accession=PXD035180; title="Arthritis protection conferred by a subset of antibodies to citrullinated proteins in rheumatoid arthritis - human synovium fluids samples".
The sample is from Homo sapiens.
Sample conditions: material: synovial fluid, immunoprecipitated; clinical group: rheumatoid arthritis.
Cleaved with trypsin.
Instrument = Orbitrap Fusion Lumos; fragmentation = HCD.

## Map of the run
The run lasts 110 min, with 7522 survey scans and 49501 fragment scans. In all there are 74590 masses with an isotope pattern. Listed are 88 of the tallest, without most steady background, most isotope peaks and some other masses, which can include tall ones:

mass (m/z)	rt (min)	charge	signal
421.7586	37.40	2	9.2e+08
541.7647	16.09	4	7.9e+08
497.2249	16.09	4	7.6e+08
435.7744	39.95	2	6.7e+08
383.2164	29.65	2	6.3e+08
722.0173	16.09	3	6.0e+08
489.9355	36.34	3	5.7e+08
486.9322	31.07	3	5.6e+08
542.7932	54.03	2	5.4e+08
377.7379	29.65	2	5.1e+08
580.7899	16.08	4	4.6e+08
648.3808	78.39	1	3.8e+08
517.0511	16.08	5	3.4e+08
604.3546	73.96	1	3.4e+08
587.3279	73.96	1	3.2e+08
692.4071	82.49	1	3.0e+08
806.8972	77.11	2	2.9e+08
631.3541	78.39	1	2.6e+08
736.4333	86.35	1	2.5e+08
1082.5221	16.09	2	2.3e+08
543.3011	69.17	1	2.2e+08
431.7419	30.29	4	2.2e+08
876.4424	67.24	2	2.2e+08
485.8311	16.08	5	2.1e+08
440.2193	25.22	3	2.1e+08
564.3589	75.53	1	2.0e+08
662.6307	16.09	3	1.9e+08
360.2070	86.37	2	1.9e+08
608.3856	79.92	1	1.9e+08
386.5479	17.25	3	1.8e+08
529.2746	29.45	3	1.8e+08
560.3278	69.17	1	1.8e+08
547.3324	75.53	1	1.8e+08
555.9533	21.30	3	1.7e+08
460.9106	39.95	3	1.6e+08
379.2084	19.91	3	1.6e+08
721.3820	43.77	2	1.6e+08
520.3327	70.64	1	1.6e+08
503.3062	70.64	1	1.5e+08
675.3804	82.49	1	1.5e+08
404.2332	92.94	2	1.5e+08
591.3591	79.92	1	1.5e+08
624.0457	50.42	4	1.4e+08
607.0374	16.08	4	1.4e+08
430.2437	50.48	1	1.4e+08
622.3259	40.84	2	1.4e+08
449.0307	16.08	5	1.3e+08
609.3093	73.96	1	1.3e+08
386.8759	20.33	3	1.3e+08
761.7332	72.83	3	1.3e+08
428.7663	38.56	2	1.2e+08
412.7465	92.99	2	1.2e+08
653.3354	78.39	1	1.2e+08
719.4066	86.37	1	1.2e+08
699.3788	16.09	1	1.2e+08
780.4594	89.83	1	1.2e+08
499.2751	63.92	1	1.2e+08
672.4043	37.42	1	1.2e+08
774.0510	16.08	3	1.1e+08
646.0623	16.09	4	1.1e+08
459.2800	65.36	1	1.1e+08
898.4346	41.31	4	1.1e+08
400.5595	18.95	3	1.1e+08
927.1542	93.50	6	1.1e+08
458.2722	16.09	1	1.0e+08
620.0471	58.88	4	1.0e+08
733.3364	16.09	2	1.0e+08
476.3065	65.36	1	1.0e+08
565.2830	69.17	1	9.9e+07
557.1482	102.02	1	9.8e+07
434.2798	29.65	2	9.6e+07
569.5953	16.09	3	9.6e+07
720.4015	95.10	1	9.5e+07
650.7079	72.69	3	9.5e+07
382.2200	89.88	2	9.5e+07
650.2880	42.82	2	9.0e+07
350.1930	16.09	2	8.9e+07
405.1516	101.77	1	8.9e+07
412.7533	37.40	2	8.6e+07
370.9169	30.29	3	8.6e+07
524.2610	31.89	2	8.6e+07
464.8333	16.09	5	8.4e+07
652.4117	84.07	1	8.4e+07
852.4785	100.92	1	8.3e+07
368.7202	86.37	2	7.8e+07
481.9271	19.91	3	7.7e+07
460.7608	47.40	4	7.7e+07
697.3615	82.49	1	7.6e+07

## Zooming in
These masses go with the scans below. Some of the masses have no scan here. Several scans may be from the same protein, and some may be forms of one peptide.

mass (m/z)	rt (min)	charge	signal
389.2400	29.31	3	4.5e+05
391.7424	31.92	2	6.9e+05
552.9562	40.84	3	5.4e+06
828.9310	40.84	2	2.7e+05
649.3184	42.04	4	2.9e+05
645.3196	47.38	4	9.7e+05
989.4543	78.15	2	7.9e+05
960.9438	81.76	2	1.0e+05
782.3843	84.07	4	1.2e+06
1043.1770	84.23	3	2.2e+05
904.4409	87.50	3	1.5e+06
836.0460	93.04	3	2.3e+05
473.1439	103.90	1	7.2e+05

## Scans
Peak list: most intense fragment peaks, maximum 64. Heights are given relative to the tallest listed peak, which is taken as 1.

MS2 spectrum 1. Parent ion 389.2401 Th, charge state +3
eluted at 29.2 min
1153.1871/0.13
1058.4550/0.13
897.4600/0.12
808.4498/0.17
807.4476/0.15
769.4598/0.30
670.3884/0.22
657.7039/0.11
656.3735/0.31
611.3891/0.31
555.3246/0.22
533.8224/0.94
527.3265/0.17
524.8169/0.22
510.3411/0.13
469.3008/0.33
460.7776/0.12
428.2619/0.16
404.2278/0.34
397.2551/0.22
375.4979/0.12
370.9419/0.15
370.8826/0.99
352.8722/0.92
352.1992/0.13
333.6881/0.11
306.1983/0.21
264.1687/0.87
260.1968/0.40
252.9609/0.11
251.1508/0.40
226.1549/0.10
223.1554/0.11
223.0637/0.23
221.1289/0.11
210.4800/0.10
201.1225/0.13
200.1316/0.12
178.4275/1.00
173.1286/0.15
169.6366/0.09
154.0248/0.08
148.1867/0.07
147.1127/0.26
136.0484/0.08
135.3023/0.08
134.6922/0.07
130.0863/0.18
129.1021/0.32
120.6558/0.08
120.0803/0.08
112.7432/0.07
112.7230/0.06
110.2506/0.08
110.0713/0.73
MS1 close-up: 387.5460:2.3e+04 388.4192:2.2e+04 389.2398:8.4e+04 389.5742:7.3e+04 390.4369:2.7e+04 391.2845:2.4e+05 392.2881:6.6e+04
Fragment matches:
110.0713 Imm-H
129.1021 y1-H2O
130.0863 y1-NH3
147.1127 y1
201.1225 a2
260.1968 y2
306.1983 y5 2+
352.1992 int. TLH
397.2551 y3
428.2619 int. RGLT
469.3008 y8 2+
510.3411 y4
524.8169 y9-H2O 2+
527.3265 a5
533.8224 y9 2+
555.3246 b5
611.3891 y5
656.3735 b6
769.4598 b7
Assignment: VERGLTLHLK [0.99]

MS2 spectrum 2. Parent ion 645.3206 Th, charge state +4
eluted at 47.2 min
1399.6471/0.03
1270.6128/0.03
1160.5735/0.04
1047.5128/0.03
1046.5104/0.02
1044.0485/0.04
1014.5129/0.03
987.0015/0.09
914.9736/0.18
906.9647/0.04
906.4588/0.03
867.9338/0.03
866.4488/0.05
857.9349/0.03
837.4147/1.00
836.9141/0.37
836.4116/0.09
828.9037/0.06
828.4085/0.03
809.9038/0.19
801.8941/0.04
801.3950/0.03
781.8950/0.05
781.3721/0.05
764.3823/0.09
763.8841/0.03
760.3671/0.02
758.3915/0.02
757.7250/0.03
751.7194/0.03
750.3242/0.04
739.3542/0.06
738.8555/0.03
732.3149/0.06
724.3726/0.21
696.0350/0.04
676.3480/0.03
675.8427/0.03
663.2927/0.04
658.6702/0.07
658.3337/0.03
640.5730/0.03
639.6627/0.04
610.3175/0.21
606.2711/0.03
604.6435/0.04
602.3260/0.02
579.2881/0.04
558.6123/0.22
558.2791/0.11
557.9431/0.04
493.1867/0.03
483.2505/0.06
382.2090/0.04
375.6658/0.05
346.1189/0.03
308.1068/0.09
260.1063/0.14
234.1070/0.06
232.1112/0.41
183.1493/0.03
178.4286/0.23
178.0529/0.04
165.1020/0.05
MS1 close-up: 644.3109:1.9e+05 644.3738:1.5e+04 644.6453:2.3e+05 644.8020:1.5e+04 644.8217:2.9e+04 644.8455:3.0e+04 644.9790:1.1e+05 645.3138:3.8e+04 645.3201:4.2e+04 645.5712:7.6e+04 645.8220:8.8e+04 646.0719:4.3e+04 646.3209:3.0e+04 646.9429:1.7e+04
Fragment matches:
308.1068 b2
346.1189 int. C[Carbamidomethyl]GQ
382.2090 int. PLGN
483.2505 y13 3+
493.1867 b4
606.2711 b5
610.3175 y17 3+
658.3337 y19 3+
663.2927 b6
675.8427 y12 2+
676.3480 y12 2+ isotope
696.0350 y20 3+
724.3726 y13 2+
732.3149 b7-H2O
750.3242 b7
757.7250 y22 3+
801.3950 y15-NH3 2+
801.8941 y15-NH3 2+ isotope
809.9038 y15 2+
857.9349 y16-NH3 2+
866.4488 y16 2+
906.4588 y17-NH3 2+
906.9647 y17-NH3 2+ isotope
914.9736 y17 2+
987.0015 y19 2+
Assignment: FC[Carbamidomethyl]GQLGSPLGNPPGKKEFMSQGNK [0.90]

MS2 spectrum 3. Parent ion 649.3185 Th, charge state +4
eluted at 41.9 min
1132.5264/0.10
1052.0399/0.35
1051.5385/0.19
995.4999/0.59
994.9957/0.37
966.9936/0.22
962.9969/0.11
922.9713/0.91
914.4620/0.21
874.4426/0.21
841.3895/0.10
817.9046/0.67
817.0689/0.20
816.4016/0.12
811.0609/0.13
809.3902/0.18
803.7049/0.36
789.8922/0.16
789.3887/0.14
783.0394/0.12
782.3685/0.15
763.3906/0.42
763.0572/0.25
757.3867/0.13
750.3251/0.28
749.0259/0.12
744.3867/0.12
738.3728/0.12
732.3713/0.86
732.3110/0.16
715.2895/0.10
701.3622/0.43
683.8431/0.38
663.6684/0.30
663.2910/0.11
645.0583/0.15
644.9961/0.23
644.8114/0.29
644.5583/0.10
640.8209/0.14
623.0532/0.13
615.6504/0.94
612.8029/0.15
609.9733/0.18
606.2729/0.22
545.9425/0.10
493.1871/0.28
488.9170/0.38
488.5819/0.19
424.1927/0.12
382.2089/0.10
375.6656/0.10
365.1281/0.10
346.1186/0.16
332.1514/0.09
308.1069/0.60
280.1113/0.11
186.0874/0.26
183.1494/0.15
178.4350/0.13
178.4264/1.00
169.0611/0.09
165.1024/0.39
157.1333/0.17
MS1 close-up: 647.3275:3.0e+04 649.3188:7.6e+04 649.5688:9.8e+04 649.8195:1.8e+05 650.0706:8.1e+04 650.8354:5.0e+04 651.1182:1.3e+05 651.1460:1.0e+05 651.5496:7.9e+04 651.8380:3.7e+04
Relative to scan 2, this peptide measures about 15.99 Da heavier. Recurring here: scan 2's b2, b4, b5, b6 and b7. Moved by the same mass, divided by the ion's charge: scan 2's y12 2+ to 683.8431, y13 2+ to 732.3713, y13 3+ to 488.5819, y15 2+ to 817.9046, y16 2+ to 874.4426.
Fragment matches:
186.0874 int. GQ
280.1113 a2
308.1069 b2
346.1186 int. C[Carbamidomethyl]GQ
365.1281 b3
382.2089 int. PLGN
488.5819 y13 3+
493.1871 b4
606.2729 b5
615.6504 y17 3+
644.8114 precursor-H2O 4+
645.0583 precursor-NH3 4+
663.2910 b6
663.6684 y19 3+
683.8431 y12 2+
701.3622 y20 3+
732.3110 b7-H2O
732.3713 y13 2+
750.3251 b7
763.0572 y22 3+
763.3906 y22 3+ isotope
789.3887 y14 2+
789.8922 y14 2+ isotope
809.3902 y15-NH3 2+
816.4016 y23 3+
817.9046 y15 2+
874.4426 y16 2+
914.4620 y17-NH3 2+
922.9713 y17 2+
962.9969 y19-CH4SO 2+
994.9957 y19 2+
995.4999 y19 2+ isotope
1051.5385 y20 2+
1052.0399 y20 2+ isotope
Assignment: FC[Carbamidomethyl]GQLGSPLGNPPGKKEFM[Oxidation]SQGNK [0.99]

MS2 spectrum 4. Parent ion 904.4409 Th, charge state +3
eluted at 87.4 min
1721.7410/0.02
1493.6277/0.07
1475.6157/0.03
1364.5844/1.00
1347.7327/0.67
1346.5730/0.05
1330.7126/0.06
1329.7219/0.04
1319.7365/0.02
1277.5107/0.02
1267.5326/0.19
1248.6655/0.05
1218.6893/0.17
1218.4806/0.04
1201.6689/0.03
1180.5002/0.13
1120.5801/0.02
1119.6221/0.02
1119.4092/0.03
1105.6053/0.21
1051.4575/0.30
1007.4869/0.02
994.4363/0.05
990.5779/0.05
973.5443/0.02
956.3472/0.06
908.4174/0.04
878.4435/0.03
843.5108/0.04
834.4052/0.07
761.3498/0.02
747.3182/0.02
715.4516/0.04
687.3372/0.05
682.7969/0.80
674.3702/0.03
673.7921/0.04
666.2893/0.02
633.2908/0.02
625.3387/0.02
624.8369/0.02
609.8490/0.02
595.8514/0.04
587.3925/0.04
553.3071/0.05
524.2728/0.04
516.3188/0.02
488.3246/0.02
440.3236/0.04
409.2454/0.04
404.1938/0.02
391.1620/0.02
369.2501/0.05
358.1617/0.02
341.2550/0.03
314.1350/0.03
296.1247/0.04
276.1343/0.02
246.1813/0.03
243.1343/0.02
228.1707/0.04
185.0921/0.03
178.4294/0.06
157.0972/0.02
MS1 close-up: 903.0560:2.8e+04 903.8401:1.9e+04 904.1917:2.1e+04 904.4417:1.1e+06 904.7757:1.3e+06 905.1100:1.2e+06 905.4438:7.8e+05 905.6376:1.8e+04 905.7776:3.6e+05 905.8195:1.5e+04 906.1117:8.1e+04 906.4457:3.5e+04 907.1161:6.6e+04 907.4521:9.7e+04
Fragment matches:
157.0972 int. PS-CO
185.0921 int. PS
228.1707 b2
243.1343 int. LE
246.1813 y2
276.1343 int. FQ
296.1247 int. EPS-H2O
314.1350 int. EPS
341.2550 b3
358.1617 int. DLE
391.1620 int. QFD
404.1938 int. FQQ
409.2454 y3
440.3236 b4
488.3246 int. KLVF
524.2728 y4
553.3071 b9 2+
587.3925 b5
609.8490 b10 2+
673.7921 y11-H2O 2+
674.3702 b11 2+
682.7969 y11 2+
687.3372 y5
715.4516 b6
747.3182 y12 2+
834.4052 y6
843.5108 b7
973.5443 b8-NH3
990.5779 b8
994.4363 y7
1051.4575 y8
1105.6053 b9
1180.5002 y9
1201.6689 b10-NH3
1218.6893 b10
1267.5326 y10
1319.7365 a11
1329.7219 b11-H2O
1330.7126 b11-NH3
1346.5730 y11-H2O
1347.7327 b11
1364.5844 y11
1475.6157 y12-H2O
1493.6277 y12
1721.7410 y14
Assignment: VKLVFQQFDLEPSEGC[Carbamidomethyl]FYDYVK [0.99]

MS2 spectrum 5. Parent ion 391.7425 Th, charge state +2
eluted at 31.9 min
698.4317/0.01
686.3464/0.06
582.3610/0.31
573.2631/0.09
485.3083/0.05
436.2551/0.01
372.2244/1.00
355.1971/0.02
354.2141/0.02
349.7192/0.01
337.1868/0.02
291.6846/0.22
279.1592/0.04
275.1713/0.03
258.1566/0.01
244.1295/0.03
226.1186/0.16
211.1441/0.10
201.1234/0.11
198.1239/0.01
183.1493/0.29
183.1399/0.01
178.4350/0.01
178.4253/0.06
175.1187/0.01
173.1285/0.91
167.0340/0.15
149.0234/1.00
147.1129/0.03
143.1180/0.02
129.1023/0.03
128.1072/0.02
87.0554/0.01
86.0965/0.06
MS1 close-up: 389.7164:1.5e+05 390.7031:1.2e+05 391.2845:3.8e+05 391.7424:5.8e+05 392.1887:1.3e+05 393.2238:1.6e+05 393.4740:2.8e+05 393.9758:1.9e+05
Fragment matches:
86.0965 Imm-L/I
129.1023 y1-H2O
147.1129 y1
173.1285 a2
183.1493 int. IP-CO
198.1239 int. PQ-CO
201.1234 b2
211.1441 int. IP
226.1186 int. PQ
275.1713 y2
291.6846 y5 2+
354.2141 y3-H2O
355.1971 y3-NH3
372.2244 y3
436.2551 int. PIPQ
485.3083 y4
582.3610 y5
Assignment: SIPIPQK [0.99]

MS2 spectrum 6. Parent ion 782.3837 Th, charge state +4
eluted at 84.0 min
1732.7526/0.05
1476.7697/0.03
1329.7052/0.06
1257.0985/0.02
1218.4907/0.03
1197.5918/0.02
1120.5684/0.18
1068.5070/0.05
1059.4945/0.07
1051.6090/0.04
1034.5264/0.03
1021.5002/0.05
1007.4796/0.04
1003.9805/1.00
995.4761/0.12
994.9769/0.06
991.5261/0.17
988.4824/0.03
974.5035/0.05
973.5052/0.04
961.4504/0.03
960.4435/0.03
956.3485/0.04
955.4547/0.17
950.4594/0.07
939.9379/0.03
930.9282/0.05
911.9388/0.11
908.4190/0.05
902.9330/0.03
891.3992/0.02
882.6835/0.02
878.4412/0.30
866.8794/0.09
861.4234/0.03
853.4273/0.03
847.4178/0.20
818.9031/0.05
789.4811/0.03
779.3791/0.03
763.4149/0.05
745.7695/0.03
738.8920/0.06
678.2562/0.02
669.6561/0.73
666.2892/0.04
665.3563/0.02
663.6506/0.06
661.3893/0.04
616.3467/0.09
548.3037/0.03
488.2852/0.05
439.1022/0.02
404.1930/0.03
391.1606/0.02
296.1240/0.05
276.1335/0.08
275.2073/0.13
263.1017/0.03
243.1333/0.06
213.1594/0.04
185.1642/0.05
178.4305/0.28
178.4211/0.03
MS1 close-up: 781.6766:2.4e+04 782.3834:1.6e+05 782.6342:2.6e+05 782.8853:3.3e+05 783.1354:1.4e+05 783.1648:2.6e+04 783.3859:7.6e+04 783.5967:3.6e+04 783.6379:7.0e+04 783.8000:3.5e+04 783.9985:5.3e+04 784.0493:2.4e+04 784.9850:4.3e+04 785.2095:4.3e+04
Fragment matches:
185.1642 a2
213.1594 b2
243.1333 int. LE
263.1017 int. FD
275.2073 y2
276.1335 int. FQ
391.1606 int. QFD
404.1930 int. FQQ
488.2852 b4
548.3037 y5
616.3467 b5
661.3893 y6
665.3563 y11 2+
669.6561 y17 3+
678.2562 int. PSEGC[Carbamidomethyl]F
738.8920 y12 2+
763.4149 b6
789.4811 y7
818.9031 y13 2+
847.4178 y14 2+
878.4412 b7
902.9330 y15-H2O 2+
911.9388 y15 2+
955.4547 y16 2+
974.5035 b8-NH3
991.5261 b8
994.9769 y17-H2O 2+
995.4761 y17-NH3 2+
1003.9805 y17 2+
1051.6090 y9
1059.4945 y18-H2O 2+
1068.5070 y18 2+
1120.5684 b9
1329.7052 y11
1476.7697 y12
Assignment: LVFQQFDLEPSEGC[Carbamidomethyl]FYDYVKISADKK [0.99]

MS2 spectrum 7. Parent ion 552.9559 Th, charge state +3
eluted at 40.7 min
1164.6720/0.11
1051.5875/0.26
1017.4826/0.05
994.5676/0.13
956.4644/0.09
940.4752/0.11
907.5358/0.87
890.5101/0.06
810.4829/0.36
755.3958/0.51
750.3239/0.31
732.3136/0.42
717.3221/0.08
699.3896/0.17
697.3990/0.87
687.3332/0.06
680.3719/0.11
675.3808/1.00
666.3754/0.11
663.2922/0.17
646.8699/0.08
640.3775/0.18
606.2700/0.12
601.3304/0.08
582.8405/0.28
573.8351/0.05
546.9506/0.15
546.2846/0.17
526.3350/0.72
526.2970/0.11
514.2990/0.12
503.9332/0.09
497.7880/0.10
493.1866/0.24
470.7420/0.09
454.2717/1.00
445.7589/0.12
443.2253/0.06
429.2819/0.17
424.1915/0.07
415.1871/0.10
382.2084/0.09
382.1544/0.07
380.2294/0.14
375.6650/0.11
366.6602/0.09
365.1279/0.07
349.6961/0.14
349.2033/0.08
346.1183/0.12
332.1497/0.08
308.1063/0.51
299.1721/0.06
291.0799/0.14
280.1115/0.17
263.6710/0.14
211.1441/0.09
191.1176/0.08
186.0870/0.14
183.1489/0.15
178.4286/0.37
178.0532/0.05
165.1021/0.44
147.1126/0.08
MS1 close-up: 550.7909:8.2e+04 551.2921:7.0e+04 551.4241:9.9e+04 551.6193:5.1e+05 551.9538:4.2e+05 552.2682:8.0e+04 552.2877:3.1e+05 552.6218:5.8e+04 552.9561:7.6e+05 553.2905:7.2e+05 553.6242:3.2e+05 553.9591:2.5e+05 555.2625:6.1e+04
Against scan 2, the neutral mass is about 921.41 Da lighter. Recurring here: that scan's b2, b4, b5, b6 and b7. Moved by the same mass, divided by the ion's charge: that scan's y13 2+ to 263.6710 (y5 2+ here), y15 2+ to 349.2033 (y7 2+ here), y17 2+ to 454.2717 (y9 2+ here), y19 2+ to 526.2970 (y11 2+ here).
Fragment matches:
147.1126 y1
183.1489 int. PL-CO
186.0870 int. GQ
211.1441 int. PL
263.6710 y5 2+
280.1115 a2
299.1721 int. GQL
308.1063 b2
346.1183 int. C[Carbamidomethyl]GQ
349.2033 y7 2+
365.1279 b3
380.2294 int. PPGK
382.2084 int. PLGN
429.2819 y4
445.7589 y9-NH3 2+
454.2717 y9 2+
493.1866 b4
497.7880 y10 2+
503.9332 y15 3+
526.2970 y11 2+
526.3350 y5
546.9506 precursor-H2O 3+
573.8351 y12-H2O 2+
582.8405 y12 2+
606.2700 b5
640.3775 y6
646.8699 y13 2+
663.2922 b6
666.3754 y14-H2O 2+
675.3808 y14 2+
680.3719 y7-NH3
697.3990 y7
732.3136 b7-H2O
750.3239 b7
755.3958 y15 2+
810.4829 y8
890.5101 y9-NH3
907.5358 y9
994.5676 y10
1017.4826 b10
1051.5875 y11
1164.6720 y12
Assignment: FC[Carbamidomethyl]GQLGSPLGNPPGKK [0.99]

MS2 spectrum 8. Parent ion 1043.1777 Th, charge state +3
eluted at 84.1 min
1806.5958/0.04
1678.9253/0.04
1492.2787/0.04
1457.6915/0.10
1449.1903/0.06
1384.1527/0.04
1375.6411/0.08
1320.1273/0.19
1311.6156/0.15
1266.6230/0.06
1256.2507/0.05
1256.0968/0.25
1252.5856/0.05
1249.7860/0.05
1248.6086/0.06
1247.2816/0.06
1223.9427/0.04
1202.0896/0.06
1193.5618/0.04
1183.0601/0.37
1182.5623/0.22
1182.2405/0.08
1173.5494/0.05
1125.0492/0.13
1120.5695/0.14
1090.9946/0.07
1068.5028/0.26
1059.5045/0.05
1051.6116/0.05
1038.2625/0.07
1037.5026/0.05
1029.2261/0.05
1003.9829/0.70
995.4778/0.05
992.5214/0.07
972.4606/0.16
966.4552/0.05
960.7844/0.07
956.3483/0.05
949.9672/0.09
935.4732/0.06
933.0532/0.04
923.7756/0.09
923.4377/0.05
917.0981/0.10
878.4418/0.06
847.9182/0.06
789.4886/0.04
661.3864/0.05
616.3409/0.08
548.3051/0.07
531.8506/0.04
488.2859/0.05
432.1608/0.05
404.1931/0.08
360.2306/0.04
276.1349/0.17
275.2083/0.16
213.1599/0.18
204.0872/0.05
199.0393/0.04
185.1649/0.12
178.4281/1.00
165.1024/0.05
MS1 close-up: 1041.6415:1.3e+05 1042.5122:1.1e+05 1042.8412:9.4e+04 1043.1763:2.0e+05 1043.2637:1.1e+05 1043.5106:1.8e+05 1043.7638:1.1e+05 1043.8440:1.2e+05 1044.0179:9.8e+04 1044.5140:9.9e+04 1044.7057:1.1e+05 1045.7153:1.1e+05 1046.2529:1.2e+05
Fragment matches:
185.1649 a2
213.1599 b2
275.2083 y2
276.1349 int. FQ
360.2306 b3
404.1931 int. FQQ
488.2859 b4
548.3051 y5
616.3409 b5
661.3864 y6
789.4886 y7
878.4418 b7
995.4778 y17-NH3 2+
1003.9829 y17 2+
1051.6116 y9
1059.5045 y18-H2O 2+
1068.5028 y18 2+
1120.5695 b9
1125.0492 y19 2+
1173.5494 y20-H2O 2+
1182.5623 y20 2+
1183.0601 y20 2+ isotope
1256.0968 y21 2+
1311.6156 y22-NH3 2+
1320.1273 y22 2+
1375.6411 y23-NH3 2+
1384.1527 y23 2+
1449.1903 y24-NH3 2+
1457.6915 y24 2+
Assignment: LVFQQFDLEPSEGC[Carbamidomethyl]FYDYVKISADKK via the M+1 peak [0.99]

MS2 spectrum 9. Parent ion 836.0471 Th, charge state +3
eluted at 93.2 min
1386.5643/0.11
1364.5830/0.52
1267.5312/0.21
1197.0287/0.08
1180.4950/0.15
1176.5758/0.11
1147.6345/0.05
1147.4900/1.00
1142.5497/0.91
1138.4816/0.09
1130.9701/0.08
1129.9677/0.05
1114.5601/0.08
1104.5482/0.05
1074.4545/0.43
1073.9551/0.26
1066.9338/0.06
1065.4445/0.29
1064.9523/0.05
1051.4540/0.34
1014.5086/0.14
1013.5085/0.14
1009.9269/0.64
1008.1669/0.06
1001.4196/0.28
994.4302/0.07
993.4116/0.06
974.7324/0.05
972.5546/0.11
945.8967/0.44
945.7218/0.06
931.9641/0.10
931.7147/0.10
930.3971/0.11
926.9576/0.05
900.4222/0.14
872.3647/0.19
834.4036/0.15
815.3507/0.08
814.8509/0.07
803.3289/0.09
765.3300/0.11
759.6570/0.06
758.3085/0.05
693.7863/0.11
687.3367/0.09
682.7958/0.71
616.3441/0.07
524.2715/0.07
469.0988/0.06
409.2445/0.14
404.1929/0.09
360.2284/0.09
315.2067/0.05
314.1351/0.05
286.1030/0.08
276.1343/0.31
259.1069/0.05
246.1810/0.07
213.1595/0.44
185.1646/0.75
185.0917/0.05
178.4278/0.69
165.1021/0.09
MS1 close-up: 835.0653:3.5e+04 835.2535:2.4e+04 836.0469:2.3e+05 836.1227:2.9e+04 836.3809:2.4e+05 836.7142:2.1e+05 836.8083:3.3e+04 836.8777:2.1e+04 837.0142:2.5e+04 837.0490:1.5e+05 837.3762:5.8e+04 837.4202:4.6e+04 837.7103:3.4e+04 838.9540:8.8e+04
Relative to scan 4, the neutral mass is about 205.18 Da lighter. The peaks in common include that scan's y5, y6, y7, y8, y9, y10, y11 and y11 2+. Shifted by that mass: that scan's b11 to 1142.5497 (b9 here).
Fragment matches:
185.0917 int. PS
185.1646 a2
213.1595 b2
246.1810 y2
276.1343 int. FQ
314.1351 int. PSE
360.2284 b3
404.1929 int. FQQ
409.2445 y3
524.2715 y4
616.3441 b5
682.7958 y11 2+
687.3367 y5
758.3085 y12 2+
765.3300 y18 3+
814.8509 y13 2+
815.3507 y13 2+ isotope
834.4036 y6
872.3647 y14 2+
945.8967 y15 2+
994.4302 y7
1001.4196 y16-NH3 2+
1009.9269 y16 2+
1051.4540 y8
1064.9523 y17-H2O 2+
1065.4445 y17-NH3 2+
1073.9551 y17 2+
1074.4545 y17 2+ isotope
1114.5601 a9
1138.4816 y18-H2O 2+
1142.5497 b9
1147.4900 y18 2+
1180.4950 y9
1197.0287 y19 2+
1267.5312 y10
1364.5830 y11
Assignment: LVFQQFDLEPSEGC[Carbamidomethyl]FYDYVK and a sodium ion in place of a proton (+21.982 Da), position not fixed by the fragments [0.90]

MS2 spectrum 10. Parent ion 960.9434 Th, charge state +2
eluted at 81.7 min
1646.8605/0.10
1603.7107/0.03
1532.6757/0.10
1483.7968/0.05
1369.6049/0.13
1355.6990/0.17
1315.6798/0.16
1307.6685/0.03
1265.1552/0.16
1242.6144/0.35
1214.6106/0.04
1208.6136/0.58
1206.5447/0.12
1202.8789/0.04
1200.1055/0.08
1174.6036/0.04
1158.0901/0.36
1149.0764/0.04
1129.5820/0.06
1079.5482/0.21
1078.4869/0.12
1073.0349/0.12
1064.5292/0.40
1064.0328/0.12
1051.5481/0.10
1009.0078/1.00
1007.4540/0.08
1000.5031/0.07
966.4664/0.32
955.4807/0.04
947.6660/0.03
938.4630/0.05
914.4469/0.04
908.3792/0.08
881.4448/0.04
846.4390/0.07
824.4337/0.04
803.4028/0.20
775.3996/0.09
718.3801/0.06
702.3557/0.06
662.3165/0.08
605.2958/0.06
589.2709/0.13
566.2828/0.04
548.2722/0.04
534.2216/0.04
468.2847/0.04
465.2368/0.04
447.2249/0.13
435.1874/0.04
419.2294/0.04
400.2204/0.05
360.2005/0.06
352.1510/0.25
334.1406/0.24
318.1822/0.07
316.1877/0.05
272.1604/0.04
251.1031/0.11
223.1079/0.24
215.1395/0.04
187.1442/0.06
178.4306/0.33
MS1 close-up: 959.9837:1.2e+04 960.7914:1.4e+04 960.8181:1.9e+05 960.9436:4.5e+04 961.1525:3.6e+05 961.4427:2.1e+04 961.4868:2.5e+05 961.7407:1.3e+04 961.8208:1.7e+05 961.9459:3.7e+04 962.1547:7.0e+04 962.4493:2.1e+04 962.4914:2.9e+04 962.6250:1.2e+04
Fragment matches:
318.1822 b3
908.3792 y8
914.4469 b8
1007.4540 y9
1078.4869 y10
1206.5447 y11
1369.6049 y12
1532.6757 y13
1603.7107 y14
Assignment: GFLAYYQAVDLDECASR [0.85]

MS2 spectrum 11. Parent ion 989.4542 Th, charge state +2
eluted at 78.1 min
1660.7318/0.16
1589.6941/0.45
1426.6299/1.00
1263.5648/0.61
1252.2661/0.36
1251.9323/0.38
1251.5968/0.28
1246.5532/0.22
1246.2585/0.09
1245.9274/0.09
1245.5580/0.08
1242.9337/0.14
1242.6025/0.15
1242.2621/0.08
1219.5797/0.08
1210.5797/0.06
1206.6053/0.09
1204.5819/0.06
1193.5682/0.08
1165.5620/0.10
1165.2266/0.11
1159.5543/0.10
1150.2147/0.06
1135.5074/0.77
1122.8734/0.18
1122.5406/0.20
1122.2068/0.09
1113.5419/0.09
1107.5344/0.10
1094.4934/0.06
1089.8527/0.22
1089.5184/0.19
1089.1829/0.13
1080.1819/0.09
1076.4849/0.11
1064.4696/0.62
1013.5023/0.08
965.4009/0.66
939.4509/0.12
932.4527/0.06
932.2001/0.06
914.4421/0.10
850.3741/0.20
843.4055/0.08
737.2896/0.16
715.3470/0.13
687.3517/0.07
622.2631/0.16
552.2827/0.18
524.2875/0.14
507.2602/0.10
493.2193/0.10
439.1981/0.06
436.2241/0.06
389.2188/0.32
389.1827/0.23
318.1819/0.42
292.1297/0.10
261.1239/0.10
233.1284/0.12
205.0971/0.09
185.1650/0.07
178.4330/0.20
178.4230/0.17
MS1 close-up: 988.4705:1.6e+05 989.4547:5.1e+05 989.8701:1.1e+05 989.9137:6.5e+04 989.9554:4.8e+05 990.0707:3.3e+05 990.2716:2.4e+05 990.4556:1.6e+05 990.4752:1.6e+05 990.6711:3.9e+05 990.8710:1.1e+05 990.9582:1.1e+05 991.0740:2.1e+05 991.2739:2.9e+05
Compared with scan 10, this peptide measures about 57.02 Da heavier. Shared peaks include that scan's b3 and b8. Moved by the same mass: that scan's y8 to 965.4009, y9 to 1064.4696, y10 to 1135.5074, y11 to 1263.5648, y12 to 1426.6299.
Fragment matches:
205.0971 b2
292.1297 int. YQ
318.1819 b3
389.2188 b4
493.2193 y4
524.2875 a5
552.2827 b5
622.2631 y5
687.3517 a6
715.3470 b6
737.2896 y6
843.4055 b7
850.3741 y7
914.4421 b8
965.4009 y8
1013.5023 b9
1064.4696 y9
1135.5074 y10
1245.5580 y11-H2O
1263.5648 y11
1426.6299 y12
1589.6941 y13
1660.7318 y14
Assignment: GFLAYYQAVDLDEC[Carbamidomethyl]ASR [0.99]

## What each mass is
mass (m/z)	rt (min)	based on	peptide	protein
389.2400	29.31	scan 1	VERGLTLHLK	C1R
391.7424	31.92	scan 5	SIPIPQK	C1R (or a close relative)
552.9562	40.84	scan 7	FC[Carbamidomethyl]GQLGSPLGNPPGKK	C1R
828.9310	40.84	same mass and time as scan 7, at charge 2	FC[Carbamidomethyl]GQLGSPLGNPPGKK	C1R
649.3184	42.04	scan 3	FC[Carbamidomethyl]GQLGSPLGNPPGKKEFM[Oxidation]SQGNK	C1R
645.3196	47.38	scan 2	FC[Carbamidomethyl]GQLGSPLGNPPGKKEFMSQGNK	C1R
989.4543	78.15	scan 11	GFLAYYQAVDLDEC[Carbamidomethyl]ASR	C1R
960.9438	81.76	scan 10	GFLAYYQAVDLDECASR	C1R
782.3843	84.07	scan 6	LVFQQFDLEPSEGC[Carbamidomethyl]FYDYVKISADKK	C1R
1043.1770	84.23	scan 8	LVFQQFDLEPSEGC[Carbamidomethyl]FYDYVKISADKK via the M+1 peak	C1R
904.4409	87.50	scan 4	VKLVFQQFDLEPSEGC[Carbamidomethyl]FYDYVK	C1R
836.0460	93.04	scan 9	LVFQQFDLEPSEGC[Carbamidomethyl]FYDYVK with a sodium ion in place of a proton (+21.982 Da); the site is not settled	C1R
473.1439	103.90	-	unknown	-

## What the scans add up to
- Scans 1, 2, 3, 4, 5, 6, 7, 8, 9, 10 and 11: 8 peptides of Complement C1r subcomponent (C1R, P00736). These scans cover residues 18-24, 56-83, 88-111, 133-149 and 226-235 of its 705 residues. 1 of the peptides could also come from a close relative.